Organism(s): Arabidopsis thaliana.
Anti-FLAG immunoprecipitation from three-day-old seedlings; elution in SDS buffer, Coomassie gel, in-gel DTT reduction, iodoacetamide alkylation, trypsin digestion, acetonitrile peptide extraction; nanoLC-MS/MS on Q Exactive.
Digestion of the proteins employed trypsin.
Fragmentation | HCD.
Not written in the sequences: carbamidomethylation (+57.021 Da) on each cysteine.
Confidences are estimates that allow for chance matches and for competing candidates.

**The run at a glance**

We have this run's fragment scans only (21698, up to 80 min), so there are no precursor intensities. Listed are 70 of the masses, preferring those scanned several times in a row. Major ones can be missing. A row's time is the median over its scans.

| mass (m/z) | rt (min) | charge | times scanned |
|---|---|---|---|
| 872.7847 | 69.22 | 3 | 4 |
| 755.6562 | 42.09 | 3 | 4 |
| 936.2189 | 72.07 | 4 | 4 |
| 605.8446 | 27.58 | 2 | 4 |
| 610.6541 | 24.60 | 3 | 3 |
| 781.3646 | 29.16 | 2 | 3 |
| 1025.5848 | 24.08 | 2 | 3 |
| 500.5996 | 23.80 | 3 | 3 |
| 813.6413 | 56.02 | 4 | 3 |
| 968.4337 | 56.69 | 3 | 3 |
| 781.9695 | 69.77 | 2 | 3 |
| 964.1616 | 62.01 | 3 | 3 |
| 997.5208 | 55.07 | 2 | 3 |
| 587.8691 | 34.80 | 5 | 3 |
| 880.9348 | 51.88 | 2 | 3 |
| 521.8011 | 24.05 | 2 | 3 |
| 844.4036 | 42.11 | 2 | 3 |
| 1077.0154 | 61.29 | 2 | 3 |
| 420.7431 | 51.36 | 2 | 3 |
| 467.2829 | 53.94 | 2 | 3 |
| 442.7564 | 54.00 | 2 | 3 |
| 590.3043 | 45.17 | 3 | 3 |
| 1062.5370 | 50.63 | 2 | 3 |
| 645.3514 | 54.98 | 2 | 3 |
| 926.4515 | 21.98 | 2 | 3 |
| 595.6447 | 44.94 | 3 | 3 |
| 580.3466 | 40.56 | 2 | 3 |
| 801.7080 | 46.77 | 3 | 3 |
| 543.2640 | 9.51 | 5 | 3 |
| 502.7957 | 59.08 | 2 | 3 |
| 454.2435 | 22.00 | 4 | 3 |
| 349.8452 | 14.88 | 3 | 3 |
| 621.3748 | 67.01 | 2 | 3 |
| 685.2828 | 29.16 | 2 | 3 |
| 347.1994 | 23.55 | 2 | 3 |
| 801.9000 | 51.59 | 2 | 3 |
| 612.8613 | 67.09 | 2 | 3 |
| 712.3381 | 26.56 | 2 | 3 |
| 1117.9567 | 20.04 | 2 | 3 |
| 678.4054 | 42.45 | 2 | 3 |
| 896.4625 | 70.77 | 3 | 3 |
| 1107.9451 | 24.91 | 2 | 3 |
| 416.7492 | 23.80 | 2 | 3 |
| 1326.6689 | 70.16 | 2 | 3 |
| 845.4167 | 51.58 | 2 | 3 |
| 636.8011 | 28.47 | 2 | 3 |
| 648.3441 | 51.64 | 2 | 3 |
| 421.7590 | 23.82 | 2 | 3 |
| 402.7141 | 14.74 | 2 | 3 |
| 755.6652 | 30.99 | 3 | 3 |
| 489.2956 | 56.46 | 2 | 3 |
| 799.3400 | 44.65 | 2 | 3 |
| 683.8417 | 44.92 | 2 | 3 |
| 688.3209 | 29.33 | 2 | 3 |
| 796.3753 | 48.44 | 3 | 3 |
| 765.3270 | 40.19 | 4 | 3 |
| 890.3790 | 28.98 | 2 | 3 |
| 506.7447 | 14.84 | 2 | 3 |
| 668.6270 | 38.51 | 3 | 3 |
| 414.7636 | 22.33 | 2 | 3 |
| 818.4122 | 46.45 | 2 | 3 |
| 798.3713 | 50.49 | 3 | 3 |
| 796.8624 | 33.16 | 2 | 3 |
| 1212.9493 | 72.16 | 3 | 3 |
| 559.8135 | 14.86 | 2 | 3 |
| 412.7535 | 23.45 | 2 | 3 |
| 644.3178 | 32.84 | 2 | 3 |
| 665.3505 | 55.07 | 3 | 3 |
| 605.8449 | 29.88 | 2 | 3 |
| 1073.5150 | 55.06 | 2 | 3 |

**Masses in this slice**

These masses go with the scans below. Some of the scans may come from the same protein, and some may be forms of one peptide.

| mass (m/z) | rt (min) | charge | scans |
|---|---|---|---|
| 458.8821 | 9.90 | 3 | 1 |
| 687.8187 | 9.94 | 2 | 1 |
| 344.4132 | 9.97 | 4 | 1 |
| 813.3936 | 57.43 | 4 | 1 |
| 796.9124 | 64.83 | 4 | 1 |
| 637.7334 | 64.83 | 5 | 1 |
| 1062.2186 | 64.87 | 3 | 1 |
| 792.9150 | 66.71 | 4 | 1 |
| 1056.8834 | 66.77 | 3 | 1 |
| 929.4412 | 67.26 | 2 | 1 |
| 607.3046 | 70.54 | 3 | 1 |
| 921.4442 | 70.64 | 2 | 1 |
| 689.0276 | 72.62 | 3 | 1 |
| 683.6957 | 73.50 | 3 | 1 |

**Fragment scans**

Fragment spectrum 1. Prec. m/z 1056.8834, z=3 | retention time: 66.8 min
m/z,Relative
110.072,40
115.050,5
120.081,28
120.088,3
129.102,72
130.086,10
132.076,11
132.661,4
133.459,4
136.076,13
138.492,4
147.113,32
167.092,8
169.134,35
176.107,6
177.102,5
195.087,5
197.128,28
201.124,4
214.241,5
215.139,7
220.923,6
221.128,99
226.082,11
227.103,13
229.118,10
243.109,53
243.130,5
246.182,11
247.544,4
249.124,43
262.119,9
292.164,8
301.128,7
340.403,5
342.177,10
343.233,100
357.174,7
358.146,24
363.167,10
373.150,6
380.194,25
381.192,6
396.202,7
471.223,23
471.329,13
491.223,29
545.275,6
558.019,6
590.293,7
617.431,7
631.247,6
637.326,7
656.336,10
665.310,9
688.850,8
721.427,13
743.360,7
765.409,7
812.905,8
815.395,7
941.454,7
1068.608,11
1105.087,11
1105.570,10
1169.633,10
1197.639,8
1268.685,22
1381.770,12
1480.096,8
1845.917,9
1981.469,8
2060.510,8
Fragment assignments: {"147.113": "y1 +K", "246.182": "y2 +V", "343.233": "y3 +P", "471.329": "y4 +K", "721.427": "y6 +SY", "1068.608": "y9 +FSI", "1197.639": "y10 +E", "1268.685": "y11 +A", "1381.770": "y12 +L", "249.124": "b2 +TF", "363.167": "b3 +N", "491.223": "b4 +Q", "590.293": "b5 +V", "812.905": "b14^2+", "129.102": "y1-18", "130.086": "y1-17", "815.395": "b7-17", "221.128": "a2", "167.092": "GH-28 internal", "169.134": "PV-28 internal", "195.087": "GH internal", "197.128": "PV internal", "201.124": "SI internal", "227.103": "PE internal", "229.118": "VE internal", "243.109": "NQ internal", "262.119": "FN internal", "292.164": "YK internal", "301.128": "HY internal", "342.177": "NQV internal", "357.174": "QVE internal", "358.146": "PEM internal", "471.223": "NQVE internal", "665.310": "PEMIGH internal", "110.072": "imm(H)", "120.081": "imm(F)", "136.076": "imm(Y)"}
Candidates:
1. TFNQVEIKPEMIGHYLAEFSISYKPVK (prob. 99%)
Source protein: Small ribosomal subunit protein uS19u (RPS15A, Q08112) (or a close relative)

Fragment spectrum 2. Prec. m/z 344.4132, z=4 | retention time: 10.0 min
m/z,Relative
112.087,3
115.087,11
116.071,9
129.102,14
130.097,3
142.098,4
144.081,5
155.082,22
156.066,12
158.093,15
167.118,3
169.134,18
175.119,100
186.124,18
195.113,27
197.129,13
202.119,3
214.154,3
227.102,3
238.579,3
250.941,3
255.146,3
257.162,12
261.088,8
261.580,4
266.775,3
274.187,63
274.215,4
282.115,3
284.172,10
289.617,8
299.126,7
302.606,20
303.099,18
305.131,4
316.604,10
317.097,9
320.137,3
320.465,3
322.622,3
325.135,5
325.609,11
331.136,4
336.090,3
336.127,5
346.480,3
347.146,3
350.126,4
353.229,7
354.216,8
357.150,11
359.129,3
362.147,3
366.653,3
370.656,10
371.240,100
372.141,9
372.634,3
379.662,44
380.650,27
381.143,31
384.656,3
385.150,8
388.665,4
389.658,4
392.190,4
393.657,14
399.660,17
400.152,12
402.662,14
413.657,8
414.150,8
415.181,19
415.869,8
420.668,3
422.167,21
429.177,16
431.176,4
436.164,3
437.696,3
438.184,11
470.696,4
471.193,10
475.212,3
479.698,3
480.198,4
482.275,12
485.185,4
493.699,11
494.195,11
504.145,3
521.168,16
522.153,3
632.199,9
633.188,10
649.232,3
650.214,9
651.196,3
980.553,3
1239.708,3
Fragment assignments: no ion series assigned
Candidates: not identified

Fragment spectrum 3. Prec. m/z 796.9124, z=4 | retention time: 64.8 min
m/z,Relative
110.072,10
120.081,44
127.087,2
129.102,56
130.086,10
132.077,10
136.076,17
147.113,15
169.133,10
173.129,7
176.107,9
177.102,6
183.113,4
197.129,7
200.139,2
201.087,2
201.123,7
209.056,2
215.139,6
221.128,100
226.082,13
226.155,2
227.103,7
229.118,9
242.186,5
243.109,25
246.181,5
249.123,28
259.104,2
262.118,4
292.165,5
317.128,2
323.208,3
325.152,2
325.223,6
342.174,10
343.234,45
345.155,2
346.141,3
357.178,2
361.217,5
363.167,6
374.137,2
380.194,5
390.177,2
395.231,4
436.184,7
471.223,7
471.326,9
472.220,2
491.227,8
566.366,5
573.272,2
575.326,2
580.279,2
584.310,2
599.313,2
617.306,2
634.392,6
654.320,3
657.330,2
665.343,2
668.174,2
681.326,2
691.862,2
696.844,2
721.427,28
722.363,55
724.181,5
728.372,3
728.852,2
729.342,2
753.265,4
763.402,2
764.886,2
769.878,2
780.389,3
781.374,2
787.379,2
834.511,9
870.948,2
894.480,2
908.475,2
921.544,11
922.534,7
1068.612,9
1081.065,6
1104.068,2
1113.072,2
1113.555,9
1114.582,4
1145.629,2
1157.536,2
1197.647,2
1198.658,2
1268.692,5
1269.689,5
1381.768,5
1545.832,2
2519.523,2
Relative to scan 1, the neutral mass is about 15.99 Da heavier. Shared peaks include that scan's y2, y3, y4, y6, y9, y10, y11 and y12.
Fragment assignments: {"147.113": "y1 +K", "246.181": "y2 +V", "343.234": "y3 +P", "471.326": "y4 +K", "634.392": "y5 +Y", "721.427": "y6 +S", "361.217": "y6^2+", "834.511": "y7 +I", "921.544": "y8 +S", "1068.612": "y9 +F", "1197.647": "y10 +E", "1268.692": "y11 +A", "1381.768": "y12 +L", "1113.072": "y19^2+", "249.123": "b2 +TF", "363.167": "b3 +N", "491.227": "b4 +Q", "129.102": "y1-18", "130.086": "y1-17", "325.223": "y3-18", "1081.065": "y19-64^2+", "1104.068": "y19-18^2+", "345.155": "b3-18", "346.141": "b3-17", "573.272": "b5-17", "221.128": "a2", "169.133": "PV-28 internal", "173.129": "SI-28 internal", "183.113": "SI-18 internal", "197.129": "PV internal", "201.087": "AE internal", "201.123": "SI internal", "226.155": "KP internal", "227.103": "PE internal", "229.118": "VE internal", "242.186": "IK internal", "243.109": "NQ internal", "262.118": "FN internal", "292.165": "YK internal", "357.178": "QVE internal", "374.137": "PEM(ox) internal", "390.177": "FNQ internal", "471.223": "NQVE internal", "110.072": "imm(H)", "120.081": "imm(F)", "136.076": "imm(Y)", "1198.658": "y10 M+1", "1269.689": "y11 M+1"}
Candidates:
1. TFNQVEIKPEM(ox)IGHYLAEFSISYKPVK (prob. 99%)
Source protein: Small ribosomal subunit protein uS19u (RPS15A, Q08112) (or a close relative)

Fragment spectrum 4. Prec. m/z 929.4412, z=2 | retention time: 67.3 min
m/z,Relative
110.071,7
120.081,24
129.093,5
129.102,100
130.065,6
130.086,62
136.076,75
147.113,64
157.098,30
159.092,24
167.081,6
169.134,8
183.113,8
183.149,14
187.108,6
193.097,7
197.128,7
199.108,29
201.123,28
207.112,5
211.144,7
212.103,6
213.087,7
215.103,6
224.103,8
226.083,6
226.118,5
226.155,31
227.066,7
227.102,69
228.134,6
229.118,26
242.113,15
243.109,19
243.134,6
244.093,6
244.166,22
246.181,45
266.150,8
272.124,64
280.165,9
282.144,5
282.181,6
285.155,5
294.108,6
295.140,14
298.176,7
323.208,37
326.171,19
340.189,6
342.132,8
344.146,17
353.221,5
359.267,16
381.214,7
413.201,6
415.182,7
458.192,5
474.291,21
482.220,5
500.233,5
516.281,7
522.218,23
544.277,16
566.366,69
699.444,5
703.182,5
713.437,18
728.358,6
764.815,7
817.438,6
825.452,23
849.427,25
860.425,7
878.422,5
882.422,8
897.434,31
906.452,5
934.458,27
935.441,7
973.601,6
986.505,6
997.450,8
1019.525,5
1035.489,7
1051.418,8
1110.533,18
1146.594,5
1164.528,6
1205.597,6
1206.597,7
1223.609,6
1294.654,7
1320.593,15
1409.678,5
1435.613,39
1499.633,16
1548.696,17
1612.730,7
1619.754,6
Fragment assignments: {"147.113": "y1 +K", "246.181": "y2 +V", "359.267": "y3 +L", "474.291": "y4 +D", "157.098": "b2 +GV", "272.124": "b3 +D", "500.233": "b5 +LD", "934.458": "b9", "1499.633": "b14", "1612.730": "b15 +L", "130.086": "y1-17", "997.450": "y9-64", "522.218": "y9-18^2+", "1110.533": "y10-64", "1223.609": "y11-64", "1294.654": "y12-64", "1409.678": "y13-64", "482.220": "b5-18", "1320.593": "b13-64", "1435.613": "b14-64", "1548.696": "b15-64", "129.102": "a2", "906.452": "a9", "344.146": "DLD internal", "415.182": "DLDA internal"}
Candidates:
1. GVDLDALLDM(ox)STDDLVK and a sodium ion in place of a proton (+21.982 Da), position not fixed by the fragments (prob. 90%)
Source protein: Small ribosomal subunit protein uS19u (RPS15A, Q08112) (or a close relative)

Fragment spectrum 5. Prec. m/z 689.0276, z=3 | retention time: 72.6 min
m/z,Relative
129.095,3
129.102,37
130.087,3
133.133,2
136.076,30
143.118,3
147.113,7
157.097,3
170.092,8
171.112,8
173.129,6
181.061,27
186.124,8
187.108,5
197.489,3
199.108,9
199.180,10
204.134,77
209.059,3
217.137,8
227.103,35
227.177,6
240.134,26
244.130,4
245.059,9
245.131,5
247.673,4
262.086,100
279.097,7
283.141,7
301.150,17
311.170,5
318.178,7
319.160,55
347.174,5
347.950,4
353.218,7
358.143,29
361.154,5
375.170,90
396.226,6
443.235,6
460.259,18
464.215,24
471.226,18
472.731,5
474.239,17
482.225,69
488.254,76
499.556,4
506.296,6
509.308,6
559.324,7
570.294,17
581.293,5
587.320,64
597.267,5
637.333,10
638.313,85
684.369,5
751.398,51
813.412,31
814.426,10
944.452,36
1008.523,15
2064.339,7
Fragment assignments: {"147.113": "y1 +K", "204.134": "y2 +G", "319.160": "y3 +N(deam)", "482.225": "y4 +Y", "581.293": "y5 +V", "638.313": "y6 +G", "751.398": "y7 +I", "1008.523": "y10 +GSI", "262.086": "b2 +NM(ox)", "375.170": "b3 +I", "488.254": "b4 +I", "587.320": "b5 +V", "684.369": "b6 +P", "813.412": "b7 +E", "944.452": "b8 +M", "129.102": "y1-18", "130.087": "y1-17", "186.124": "y2-18", "187.108": "y2-17", "301.150": "y3-18", "464.215": "y4-18", "245.059": "b2-17", "311.170": "b3-64", "358.143": "b3-17", "471.226": "b4-17", "570.294": "b5-17", "347.174": "a3", "460.259": "a4", "559.324": "a5", "143.118": "IG-28 internal", "157.097": "GV internal", "171.112": "IG internal", "199.108": "PE-28 internal", "199.180": "II-28 internal", "217.137": "MI-28 internal", "227.103": "PE internal", "227.177": "II internal", "245.131": "MI internal", "279.097": "YN(deam) internal", "136.076": "imm(Y)"}
Candidates:
1. NM(ox)IIVPEMIGSIIGVYN(deam)GK (prob. 99%)
Source protein: Small ribosomal subunit protein uS19u (RPS15A, Q08112) (or a close relative)

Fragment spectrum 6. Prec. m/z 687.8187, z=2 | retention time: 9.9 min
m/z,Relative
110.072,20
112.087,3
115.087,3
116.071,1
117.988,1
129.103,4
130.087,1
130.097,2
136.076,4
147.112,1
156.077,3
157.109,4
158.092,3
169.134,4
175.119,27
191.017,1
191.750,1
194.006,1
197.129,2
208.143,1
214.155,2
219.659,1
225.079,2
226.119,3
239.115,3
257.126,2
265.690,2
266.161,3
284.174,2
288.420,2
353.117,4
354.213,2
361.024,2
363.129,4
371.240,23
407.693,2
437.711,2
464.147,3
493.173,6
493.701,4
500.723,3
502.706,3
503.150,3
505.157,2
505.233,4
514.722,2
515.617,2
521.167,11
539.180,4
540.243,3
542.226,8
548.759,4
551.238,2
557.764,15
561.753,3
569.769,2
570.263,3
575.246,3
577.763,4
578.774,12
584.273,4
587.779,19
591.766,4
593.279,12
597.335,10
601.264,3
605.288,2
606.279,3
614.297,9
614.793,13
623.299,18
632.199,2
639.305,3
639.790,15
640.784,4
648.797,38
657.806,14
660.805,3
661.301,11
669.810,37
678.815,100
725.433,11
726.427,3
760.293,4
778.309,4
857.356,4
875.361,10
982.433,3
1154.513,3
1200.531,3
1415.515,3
Fragment assignments: no ion series assigned
Candidates: unidentified

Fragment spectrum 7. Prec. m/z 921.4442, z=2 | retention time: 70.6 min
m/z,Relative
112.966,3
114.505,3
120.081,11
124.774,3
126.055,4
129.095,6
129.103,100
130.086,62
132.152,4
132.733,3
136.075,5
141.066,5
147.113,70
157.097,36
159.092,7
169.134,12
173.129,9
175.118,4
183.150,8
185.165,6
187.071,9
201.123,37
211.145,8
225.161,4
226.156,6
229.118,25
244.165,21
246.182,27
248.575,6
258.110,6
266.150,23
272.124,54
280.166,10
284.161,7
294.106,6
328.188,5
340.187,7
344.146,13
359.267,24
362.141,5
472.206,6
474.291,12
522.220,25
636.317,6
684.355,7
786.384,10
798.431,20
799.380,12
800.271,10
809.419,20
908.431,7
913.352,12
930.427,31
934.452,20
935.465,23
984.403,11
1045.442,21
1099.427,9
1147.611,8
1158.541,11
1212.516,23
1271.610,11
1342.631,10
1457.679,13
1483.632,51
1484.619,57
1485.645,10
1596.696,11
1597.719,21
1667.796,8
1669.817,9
Against scan 4, the neutral mass is about 15.99 Da lighter. The peaks in common include that scan's b2, b3, y1, y2, y3 and y4. Moved by the same mass: that scan's b14 to 1483.632.
Fragment assignments: {"147.113": "y1 +K", "246.182": "y2 +V", "359.267": "y3 +L", "474.291": "y4 +D", "799.380": "y7 +STD(na)", "930.427": "y8 +M", "1045.442": "y9 +D", "1158.541": "y10 +L", "1271.610": "y11 +L", "636.317": "y11^2+", "1342.631": "y12 +A", "1457.679": "y13 +D", "157.097": "b2 +GV", "272.124": "b3 +D", "684.355": "b7", "1483.632": "b14", "1596.696": "b15 +L", "130.086": "y1-17", "1667.796": "y15-18", "129.103": "a2", "187.071": "DA internal", "201.123": "DL-28 internal", "229.118": "DL internal", "328.188": "VDL internal", "344.146": "DLD internal"}
Candidates:
1. GVDLDALLDMSTDDLVK with a sodium ion in place of a proton (+21.982 Da); the site is not settled (prob. 90%)
Source protein: Small ribosomal subunit protein uS19u (RPS15A, Q08112) (or a close relative)

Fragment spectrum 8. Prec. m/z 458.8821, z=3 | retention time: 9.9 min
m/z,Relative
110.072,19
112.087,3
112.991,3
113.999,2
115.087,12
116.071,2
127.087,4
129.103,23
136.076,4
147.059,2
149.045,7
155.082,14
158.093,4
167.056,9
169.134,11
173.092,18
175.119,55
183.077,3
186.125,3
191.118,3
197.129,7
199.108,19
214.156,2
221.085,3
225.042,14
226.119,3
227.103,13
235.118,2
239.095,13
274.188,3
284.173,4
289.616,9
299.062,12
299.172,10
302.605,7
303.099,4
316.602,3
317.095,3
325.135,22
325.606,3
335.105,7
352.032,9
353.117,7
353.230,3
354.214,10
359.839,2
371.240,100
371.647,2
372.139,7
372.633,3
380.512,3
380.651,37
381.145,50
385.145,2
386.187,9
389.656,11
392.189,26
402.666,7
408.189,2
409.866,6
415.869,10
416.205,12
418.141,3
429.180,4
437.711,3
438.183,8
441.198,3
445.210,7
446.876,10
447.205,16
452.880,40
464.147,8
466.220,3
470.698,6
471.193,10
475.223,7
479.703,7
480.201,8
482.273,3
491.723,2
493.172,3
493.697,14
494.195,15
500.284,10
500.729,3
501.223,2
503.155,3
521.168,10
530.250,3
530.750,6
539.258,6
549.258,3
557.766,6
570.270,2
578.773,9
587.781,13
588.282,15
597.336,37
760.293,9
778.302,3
Fragment assignments: {"175.119": "y1 +R", "274.188": "y2 +V", "371.240": "y3 +P", "186.125": "y3^2+", "500.284": "y4 +E", "597.336": "y5 +P", "299.172": "y5^2+", "475.223": "y8^2+ +GE(ca)K", "539.258": "y9^2+ +Q", "359.839": "y9^3+", "587.781": "y10^2+ +P", "392.189": "y10^3+", "415.869": "y11^3+ +A", "778.302": "b7", "389.656": "b7^2+", "438.183": "b8^2+ +P", "158.093": "y1-17", "353.230": "y3-18", "354.214": "y3-17", "482.273": "y4-18", "437.711": "y7-18^2+", "466.220": "y8-18^2+", "530.250": "y9-18^2+", "578.773": "y10-18^2+", "183.077": "b2-18", "408.189": "b4-18", "760.293": "b7-18", "380.651": "b7-18^2+", "381.145": "b7-17^2+", "429.180": "b8-18^2+", "493.697": "b9-18^2+", "494.195": "b9-17^2+", "173.092": "a2", "452.880": "precursor-18^3+", "169.134": "PV-28 internal", "197.129": "PV internal", "199.108": "PE-28 internal", "226.119": "PQ internal", "227.103": "PE internal", "112.087": "imm(R-17)", "416.205": "y11^3+ M+1", "588.282": "y10^2+ M+1"}
Candidates:
1. EAPQGEKPEPVR with a calcium ion in place of two protons (+37.947 Da); the site is not settled (prob. 90%)
Source protein: Small ribosomal subunit protein uS19u (RPS15A, Q08112)

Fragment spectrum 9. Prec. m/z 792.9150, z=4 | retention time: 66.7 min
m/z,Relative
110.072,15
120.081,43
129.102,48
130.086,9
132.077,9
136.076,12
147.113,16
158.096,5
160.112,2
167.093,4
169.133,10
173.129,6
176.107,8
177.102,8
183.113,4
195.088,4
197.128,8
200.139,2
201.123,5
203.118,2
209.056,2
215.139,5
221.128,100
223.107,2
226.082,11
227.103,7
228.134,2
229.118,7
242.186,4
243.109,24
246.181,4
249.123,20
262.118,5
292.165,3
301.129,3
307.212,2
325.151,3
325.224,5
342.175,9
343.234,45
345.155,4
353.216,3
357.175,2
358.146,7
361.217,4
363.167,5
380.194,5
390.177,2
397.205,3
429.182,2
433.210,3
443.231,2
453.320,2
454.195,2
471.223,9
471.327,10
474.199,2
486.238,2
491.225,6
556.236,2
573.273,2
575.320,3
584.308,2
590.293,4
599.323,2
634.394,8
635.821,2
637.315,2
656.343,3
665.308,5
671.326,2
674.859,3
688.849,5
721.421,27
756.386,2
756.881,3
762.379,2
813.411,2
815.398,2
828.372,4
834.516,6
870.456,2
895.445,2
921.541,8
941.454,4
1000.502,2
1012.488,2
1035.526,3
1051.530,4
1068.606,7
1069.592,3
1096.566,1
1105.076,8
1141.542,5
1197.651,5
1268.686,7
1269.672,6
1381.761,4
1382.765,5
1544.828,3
Same neutral mass as scan 1, at another charge and at about the same time. The peaks in common include that scan's y2, y3, y4, y6, y9, y10, y11 and y12.
Fragment assignments: {"147.113": "y1 +K", "246.181": "y2 +V", "343.234": "y3 +P", "471.327": "y4 +K", "634.394": "y5 +Y", "721.421": "y6 +S", "361.217": "y6^2+", "834.516": "y7 +I", "921.541": "y8 +S", "1068.606": "y9 +F", "1197.651": "y10 +E", "599.323": "y10^2+", "1268.686": "y11 +A", "1381.761": "y12 +L", "1544.828": "y13 +Y", "1105.076": "y19^2+", "249.123": "b2 +TF", "363.167": "b3 +N", "491.225": "b4 +Q", "590.293": "b5 +V", "129.102": "y1-18", "130.086": "y1-17", "325.224": "y3-18", "453.320": "y4-18", "1096.566": "y19-17^2+", "345.155": "b3-18", "474.199": "b4-17", "573.273": "b5-17", "815.398": "b7-17", "221.128": "a2", "167.093": "GH-28 internal", "169.133": "PV-28 internal", "173.129": "SI-28 internal", "183.113": "SI-18 internal", "195.088": "GH internal", "197.128": "PV internal", "200.139": "QV-28 internal", "201.123": "SI internal", "227.103": "PE internal", "228.134": "QV internal", "229.118": "VE internal", "242.186": "IK internal", "243.109": "NQ internal", "262.118": "FN internal", "292.165": "YK internal", "301.129": "HY internal", "342.175": "NQV internal", "357.175": "QVE internal", "358.146": "PEM internal", "390.177": "FNQ internal", "471.223": "NQVE internal", "486.238": "KPEM internal", "665.308": "PEMIGH internal", "110.072": "imm(H)", "120.081": "imm(F)", "136.076": "imm(Y)", "1382.765": "y12 M+1"}
Candidates:
1. TFNQVEIKPEMIGHYLAEFSISYKPVK (prob. 99%)
Source protein: Small ribosomal subunit protein uS19u (RPS15A, Q08112) (or a close relative)

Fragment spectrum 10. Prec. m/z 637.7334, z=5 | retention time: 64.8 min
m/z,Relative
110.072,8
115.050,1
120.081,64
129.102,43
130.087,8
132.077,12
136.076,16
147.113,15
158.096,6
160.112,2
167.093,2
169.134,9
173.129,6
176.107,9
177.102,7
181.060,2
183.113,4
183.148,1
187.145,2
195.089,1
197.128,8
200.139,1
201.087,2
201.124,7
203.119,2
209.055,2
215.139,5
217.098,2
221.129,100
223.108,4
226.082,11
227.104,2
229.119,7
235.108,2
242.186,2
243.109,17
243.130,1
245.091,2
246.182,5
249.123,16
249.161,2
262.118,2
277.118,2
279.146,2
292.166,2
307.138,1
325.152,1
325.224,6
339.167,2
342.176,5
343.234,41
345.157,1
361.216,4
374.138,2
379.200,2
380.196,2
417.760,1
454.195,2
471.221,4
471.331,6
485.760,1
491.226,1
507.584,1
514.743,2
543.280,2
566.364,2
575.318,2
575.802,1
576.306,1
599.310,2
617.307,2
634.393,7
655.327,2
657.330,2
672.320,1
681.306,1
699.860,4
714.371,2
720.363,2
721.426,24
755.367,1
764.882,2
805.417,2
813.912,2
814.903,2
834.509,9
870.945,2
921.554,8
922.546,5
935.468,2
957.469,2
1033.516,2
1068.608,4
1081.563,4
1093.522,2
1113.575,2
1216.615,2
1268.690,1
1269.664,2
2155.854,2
The same neutral mass as scan 3, at another charge and at about the same time. The peaks in common include that scan's y3, y4, y5, y6, y6^2+, y7, y9 and y11.
Fragment assignments: {"147.113": "y1 +K", "246.182": "y2 +V", "343.234": "y3 +P", "471.331": "y4 +K", "634.393": "y5 +Y", "721.426": "y6 +S", "361.216": "y6^2+", "834.509": "y7 +I", "417.760": "y7^2+", "1068.608": "y9 +FS", "1268.690": "y11 +AE", "249.123": "b2 +TF", "491.226": "b4 +NQ", "129.102": "y1-18", "130.087": "y1-17", "325.224": "y3-18", "345.157": "b3-18", "221.129": "a2", "167.093": "GH-28 internal", "169.134": "PV-28 internal", "173.129": "SI-28 internal", "183.113": "SI-18 internal", "195.089": "GH internal", "197.128": "PV internal", "201.087": "AE internal", "201.124": "SI internal", "217.098": "FS-18 internal", "227.104": "PE internal", "229.119": "VE internal", "235.108": "FS internal", "242.186": "IK internal", "243.109": "NQ internal", "262.118": "FN internal", "277.118": "EF internal", "292.166": "YK internal", "342.176": "NQV internal", "374.138": "PEM(ox) internal", "379.200": "SYK internal", "471.221": "NQVE internal", "681.306": "PEM(ox)IGH internal", "110.072": "imm(H)", "120.081": "imm(F)", "136.076": "imm(Y)"}
Candidates:
1. TFNQVEIKPEM(ox)IGHYLAEFSISYKPVK (prob. 90%)
Source protein: Small ribosomal subunit protein uS19u (RPS15A, Q08112) (or a close relative)

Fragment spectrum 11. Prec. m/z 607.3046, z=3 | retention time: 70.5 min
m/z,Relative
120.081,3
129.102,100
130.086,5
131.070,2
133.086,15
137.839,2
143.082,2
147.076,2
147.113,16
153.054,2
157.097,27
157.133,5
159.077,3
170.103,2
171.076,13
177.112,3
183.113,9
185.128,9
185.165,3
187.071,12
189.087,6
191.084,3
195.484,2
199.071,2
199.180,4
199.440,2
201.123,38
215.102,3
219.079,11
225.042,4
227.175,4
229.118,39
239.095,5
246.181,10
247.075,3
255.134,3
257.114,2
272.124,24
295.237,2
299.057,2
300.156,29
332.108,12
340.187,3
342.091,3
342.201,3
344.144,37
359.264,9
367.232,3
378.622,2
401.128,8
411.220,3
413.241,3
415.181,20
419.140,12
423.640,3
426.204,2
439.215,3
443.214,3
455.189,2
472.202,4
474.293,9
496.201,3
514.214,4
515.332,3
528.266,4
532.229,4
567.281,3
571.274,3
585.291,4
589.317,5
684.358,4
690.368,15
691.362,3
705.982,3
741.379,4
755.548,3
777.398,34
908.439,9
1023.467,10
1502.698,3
Against scan 7, this peptide measures about 21.98 Da lighter. The peaks in common include scan 7's b2, b3, b7, y1, y2, y3 and y4. Moved by the same mass: scan 7's y7 to 777.398, y8 to 908.439, y9 to 1023.467.
Fragment assignments: {"147.113": "y1 +K", "246.181": "y2 +V", "359.264": "y3 +L", "474.293": "y4 +D", "589.317": "y5 +D", "690.368": "y6 +T", "777.398": "y7 +S", "908.439": "y8 +M", "1023.467": "y9 +D", "157.097": "b2 +GV", "272.124": "b3 +D", "571.274": "b6 +LDA", "684.358": "b7 +L", "130.086": "y1-17", "129.102": "a2", "157.133": "AL-28 internal", "159.077": "DA-28 internal", "171.076": "ST-18 internal", "185.128": "AL internal", "187.071": "DA internal", "189.087": "ST internal", "191.084": "MS-28 internal", "199.180": "LL-28 internal", "201.123": "DL-28 internal", "215.102": "VD internal", "219.079": "MS internal", "227.175": "LL internal", "229.118": "DL internal", "247.075": "DM internal", "300.156": "LDA internal", "332.108": "TDD internal", "342.201": "LLD internal", "344.144": "DLD internal", "413.241": "LDAL internal", "415.181": "DLDA internal", "419.140": "STDD internal", "443.214": "VDLD internal"}
Candidates:
1. GVDLDALLDMSTDDLVK (prob. 99%)
Source protein: Small ribosomal subunit protein uS19u (RPS15A, Q08112) (or a close relative)

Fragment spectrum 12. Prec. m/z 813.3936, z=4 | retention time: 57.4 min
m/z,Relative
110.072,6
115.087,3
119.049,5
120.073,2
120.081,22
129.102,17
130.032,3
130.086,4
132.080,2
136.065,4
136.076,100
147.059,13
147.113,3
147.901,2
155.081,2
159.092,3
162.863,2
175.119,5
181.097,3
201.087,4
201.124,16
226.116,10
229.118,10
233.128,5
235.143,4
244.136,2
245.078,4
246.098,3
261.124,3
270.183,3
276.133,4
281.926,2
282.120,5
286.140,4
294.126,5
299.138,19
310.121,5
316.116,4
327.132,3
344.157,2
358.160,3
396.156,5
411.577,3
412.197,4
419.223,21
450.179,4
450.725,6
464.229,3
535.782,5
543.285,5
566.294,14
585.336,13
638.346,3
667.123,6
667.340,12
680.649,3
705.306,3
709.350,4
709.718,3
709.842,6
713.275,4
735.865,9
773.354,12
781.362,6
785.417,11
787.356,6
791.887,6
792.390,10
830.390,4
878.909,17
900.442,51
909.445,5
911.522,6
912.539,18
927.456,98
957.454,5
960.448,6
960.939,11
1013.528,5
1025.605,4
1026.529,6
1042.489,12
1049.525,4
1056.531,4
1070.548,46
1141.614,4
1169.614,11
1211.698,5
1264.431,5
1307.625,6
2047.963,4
Fragment assignments: no ion series assigned
Candidates: no reliable match

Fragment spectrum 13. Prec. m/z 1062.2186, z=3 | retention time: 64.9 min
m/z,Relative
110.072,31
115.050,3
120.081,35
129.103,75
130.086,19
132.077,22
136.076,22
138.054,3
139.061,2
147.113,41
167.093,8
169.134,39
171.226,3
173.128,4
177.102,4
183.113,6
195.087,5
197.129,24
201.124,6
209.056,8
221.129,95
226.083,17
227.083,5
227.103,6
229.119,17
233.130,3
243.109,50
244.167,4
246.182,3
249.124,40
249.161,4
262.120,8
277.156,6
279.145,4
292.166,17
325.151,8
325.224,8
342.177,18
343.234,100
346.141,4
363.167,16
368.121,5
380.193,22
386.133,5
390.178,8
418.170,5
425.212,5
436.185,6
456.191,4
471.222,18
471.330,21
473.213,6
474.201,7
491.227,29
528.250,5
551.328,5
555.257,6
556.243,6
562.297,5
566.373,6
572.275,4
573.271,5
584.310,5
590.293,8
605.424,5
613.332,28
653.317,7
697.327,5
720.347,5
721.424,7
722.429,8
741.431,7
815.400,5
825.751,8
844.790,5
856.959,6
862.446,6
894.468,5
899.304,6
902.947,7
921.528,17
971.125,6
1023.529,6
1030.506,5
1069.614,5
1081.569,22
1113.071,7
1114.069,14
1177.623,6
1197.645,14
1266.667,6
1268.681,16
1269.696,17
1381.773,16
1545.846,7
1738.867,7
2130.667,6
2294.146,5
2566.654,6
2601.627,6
Same neutral mass as scan 10, at another charge and at about the same time. The peaks in common include that scan's b2, b4, y1, y2, y3, y4, y6 and y11.
Fragment assignments: {"147.113": "y1 +K", "246.182": "y2 +V", "343.234": "y3 +P", "471.330": "y4 +K", "721.424": "y6 +SY", "1197.645": "y10", "1268.681": "y11 +A", "1381.773": "y12 +L", "1113.071": "y19^2+", "249.124": "b2 +TF", "363.167": "b3 +N", "491.227": "b4 +Q", "590.293": "b5 +V", "129.103": "y1-18", "130.086": "y1-17", "325.224": "y3-18", "346.141": "b3-17", "473.213": "b4-18", "474.201": "b4-17", "573.271": "b5-17", "815.400": "b7-17", "221.129": "a2", "562.297": "a5", "167.093": "GH-28 internal", "169.134": "PV-28 internal", "173.128": "SI-28 internal", "183.113": "SI-18 internal", "195.087": "GH internal", "197.129": "PV internal", "201.124": "SI internal", "227.103": "PE internal", "229.119": "VE internal", "243.109": "NQ internal", "249.161": "YL-28 internal", "262.120": "FN internal", "277.156": "YL internal", "292.166": "YK internal", "342.177": "NQV internal", "390.178": "FNQ internal", "471.222": "NQVE internal", "110.072": "imm(H)", "120.081": "imm(F)", "136.076": "imm(Y)", "1269.696": "y11 M+1"}
Candidates:
1. TFNQVEIKPEM(ox)IGHYLAEFSISYKPVK (prob. 99%)
Source protein: Small ribosomal subunit protein uS19u (RPS15A, Q08112) (or a close relative)

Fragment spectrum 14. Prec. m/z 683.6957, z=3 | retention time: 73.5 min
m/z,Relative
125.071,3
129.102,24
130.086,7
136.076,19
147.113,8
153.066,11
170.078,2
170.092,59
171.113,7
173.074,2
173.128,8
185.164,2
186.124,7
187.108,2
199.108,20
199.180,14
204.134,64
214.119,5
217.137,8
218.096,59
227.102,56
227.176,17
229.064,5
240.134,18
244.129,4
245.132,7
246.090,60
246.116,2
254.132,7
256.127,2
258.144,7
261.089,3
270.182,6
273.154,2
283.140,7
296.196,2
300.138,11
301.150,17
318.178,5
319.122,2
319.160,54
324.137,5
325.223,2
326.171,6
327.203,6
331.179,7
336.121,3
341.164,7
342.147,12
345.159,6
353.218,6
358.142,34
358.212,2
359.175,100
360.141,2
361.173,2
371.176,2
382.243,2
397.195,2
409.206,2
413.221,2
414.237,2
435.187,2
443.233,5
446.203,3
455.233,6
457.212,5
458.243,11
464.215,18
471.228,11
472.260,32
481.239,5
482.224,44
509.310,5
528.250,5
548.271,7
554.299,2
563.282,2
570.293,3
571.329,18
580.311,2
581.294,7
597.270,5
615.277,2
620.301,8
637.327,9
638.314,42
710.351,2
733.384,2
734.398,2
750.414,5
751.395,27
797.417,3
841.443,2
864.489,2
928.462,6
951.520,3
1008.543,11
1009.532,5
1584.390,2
Compared with scan 5, the neutral mass is about 16.00 Da lighter. Recurring here: scan 5's y1, y2, y3, y4, y5, y6, y7 and y10. Moved by the same mass: scan 5's b2 to 246.090, b3 to 359.175, b4 to 472.260, b5 to 571.329, b7 to 797.417.
Fragment assignments: {"147.113": "y1 +K", "204.134": "y2 +G", "319.160": "y3 +N(deam)", "482.224": "y4 +Y", "581.294": "y5 +V", "638.314": "y6 +G", "751.395": "y7 +I", "864.489": "y8 +I", "951.520": "y9 +S", "1008.543": "y10 +G", "246.090": "b2 +NM", "359.175": "b3 +I", "472.260": "b4 +I", "571.329": "b5 +V", "797.417": "b7 +PE", "928.462": "b8 +M", "129.102": "y1-18", "130.086": "y1-17", "186.124": "y2-18", "187.108": "y2-17", "301.150": "y3-18", "464.215": "y4-18", "229.064": "b2-17", "341.164": "b3-18", "342.147": "b3-17", "455.233": "b4-17", "554.299": "b5-17", "218.096": "a2", "331.179": "a3", "171.113": "IG internal", "199.108": "PE-28 internal", "199.180": "II-28 internal", "217.137": "MI-28 internal", "227.102": "PE internal", "227.176": "II internal", "240.134": "IGS-18 internal", "245.132": "MI internal", "258.144": "IGS internal", "261.089": "EM internal", "270.182": "IGV internal", "326.171": "VPE internal", "336.121": "YN(deam)G internal", "358.142": "PEM internal", "435.187": "GVYN(deam) internal", "457.212": "VPEM internal", "471.228": "PEMI internal", "528.250": "PEMIG internal", "615.277": "PEMIGS internal", "136.076": "imm(Y)"}
Candidates:
1. NMIIVPEMIGSIIGVYN(deam)GK (prob. 98%)
Source protein: Small ribosomal subunit protein uS19u (RPS15A, Q08112) (or a close relative)

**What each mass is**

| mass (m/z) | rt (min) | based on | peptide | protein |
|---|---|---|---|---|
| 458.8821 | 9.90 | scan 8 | EAPQGEKPEPVR + a calcium ion in place of two protons (+37.947 Da) (site open) | RPS15A |
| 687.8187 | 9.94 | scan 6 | unknown | - |
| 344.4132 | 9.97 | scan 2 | unknown | - |
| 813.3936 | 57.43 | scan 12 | unknown | - |
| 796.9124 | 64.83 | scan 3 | TFNQVEIKPEM(ox)IGHYLAEFSISYKPVK | RPS15A (or a close relative) |
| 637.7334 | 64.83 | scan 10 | TFNQVEIKPEM(ox)IGHYLAEFSISYKPVK | RPS15A (or a close relative) |
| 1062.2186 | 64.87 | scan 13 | TFNQVEIKPEM(ox)IGHYLAEFSISYKPVK | RPS15A (or a close relative) |
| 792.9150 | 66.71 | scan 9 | TFNQVEIKPEMIGHYLAEFSISYKPVK | RPS15A (or a close relative) |
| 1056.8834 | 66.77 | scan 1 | TFNQVEIKPEMIGHYLAEFSISYKPVK | RPS15A (or a close relative) |
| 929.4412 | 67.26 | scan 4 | GVDLDALLDM(ox)STDDLVK with a sodium ion in place of a proton (+21.982 Da); the site is not settled | RPS15A (or a close relative) |
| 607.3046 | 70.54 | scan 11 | GVDLDALLDMSTDDLVK | RPS15A (or a close relative) |
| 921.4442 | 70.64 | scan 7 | GVDLDALLDMSTDDLVK + a sodium ion in place of a proton (+21.982 Da) (site open) | RPS15A (or a close relative) |
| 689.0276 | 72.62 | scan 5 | NM(ox)IIVPEMIGSIIGVYN(deam)GK | RPS15A (or a close relative) |
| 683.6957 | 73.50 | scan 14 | NMIIVPEMIGSIIGVYN(deam)GK | RPS15A (or a close relative) |

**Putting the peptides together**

- Scans 1, 3, 4, 5, 7, 8, 9, 10, 11, 13 and 14: 4 peptides of Small ribosomal subunit protein uS19u (RPS15A, Q08112). These scans cover residues 26-42, 73-84 and 89-134 of its 152 residues. 3 of the peptides could also come from a close relative.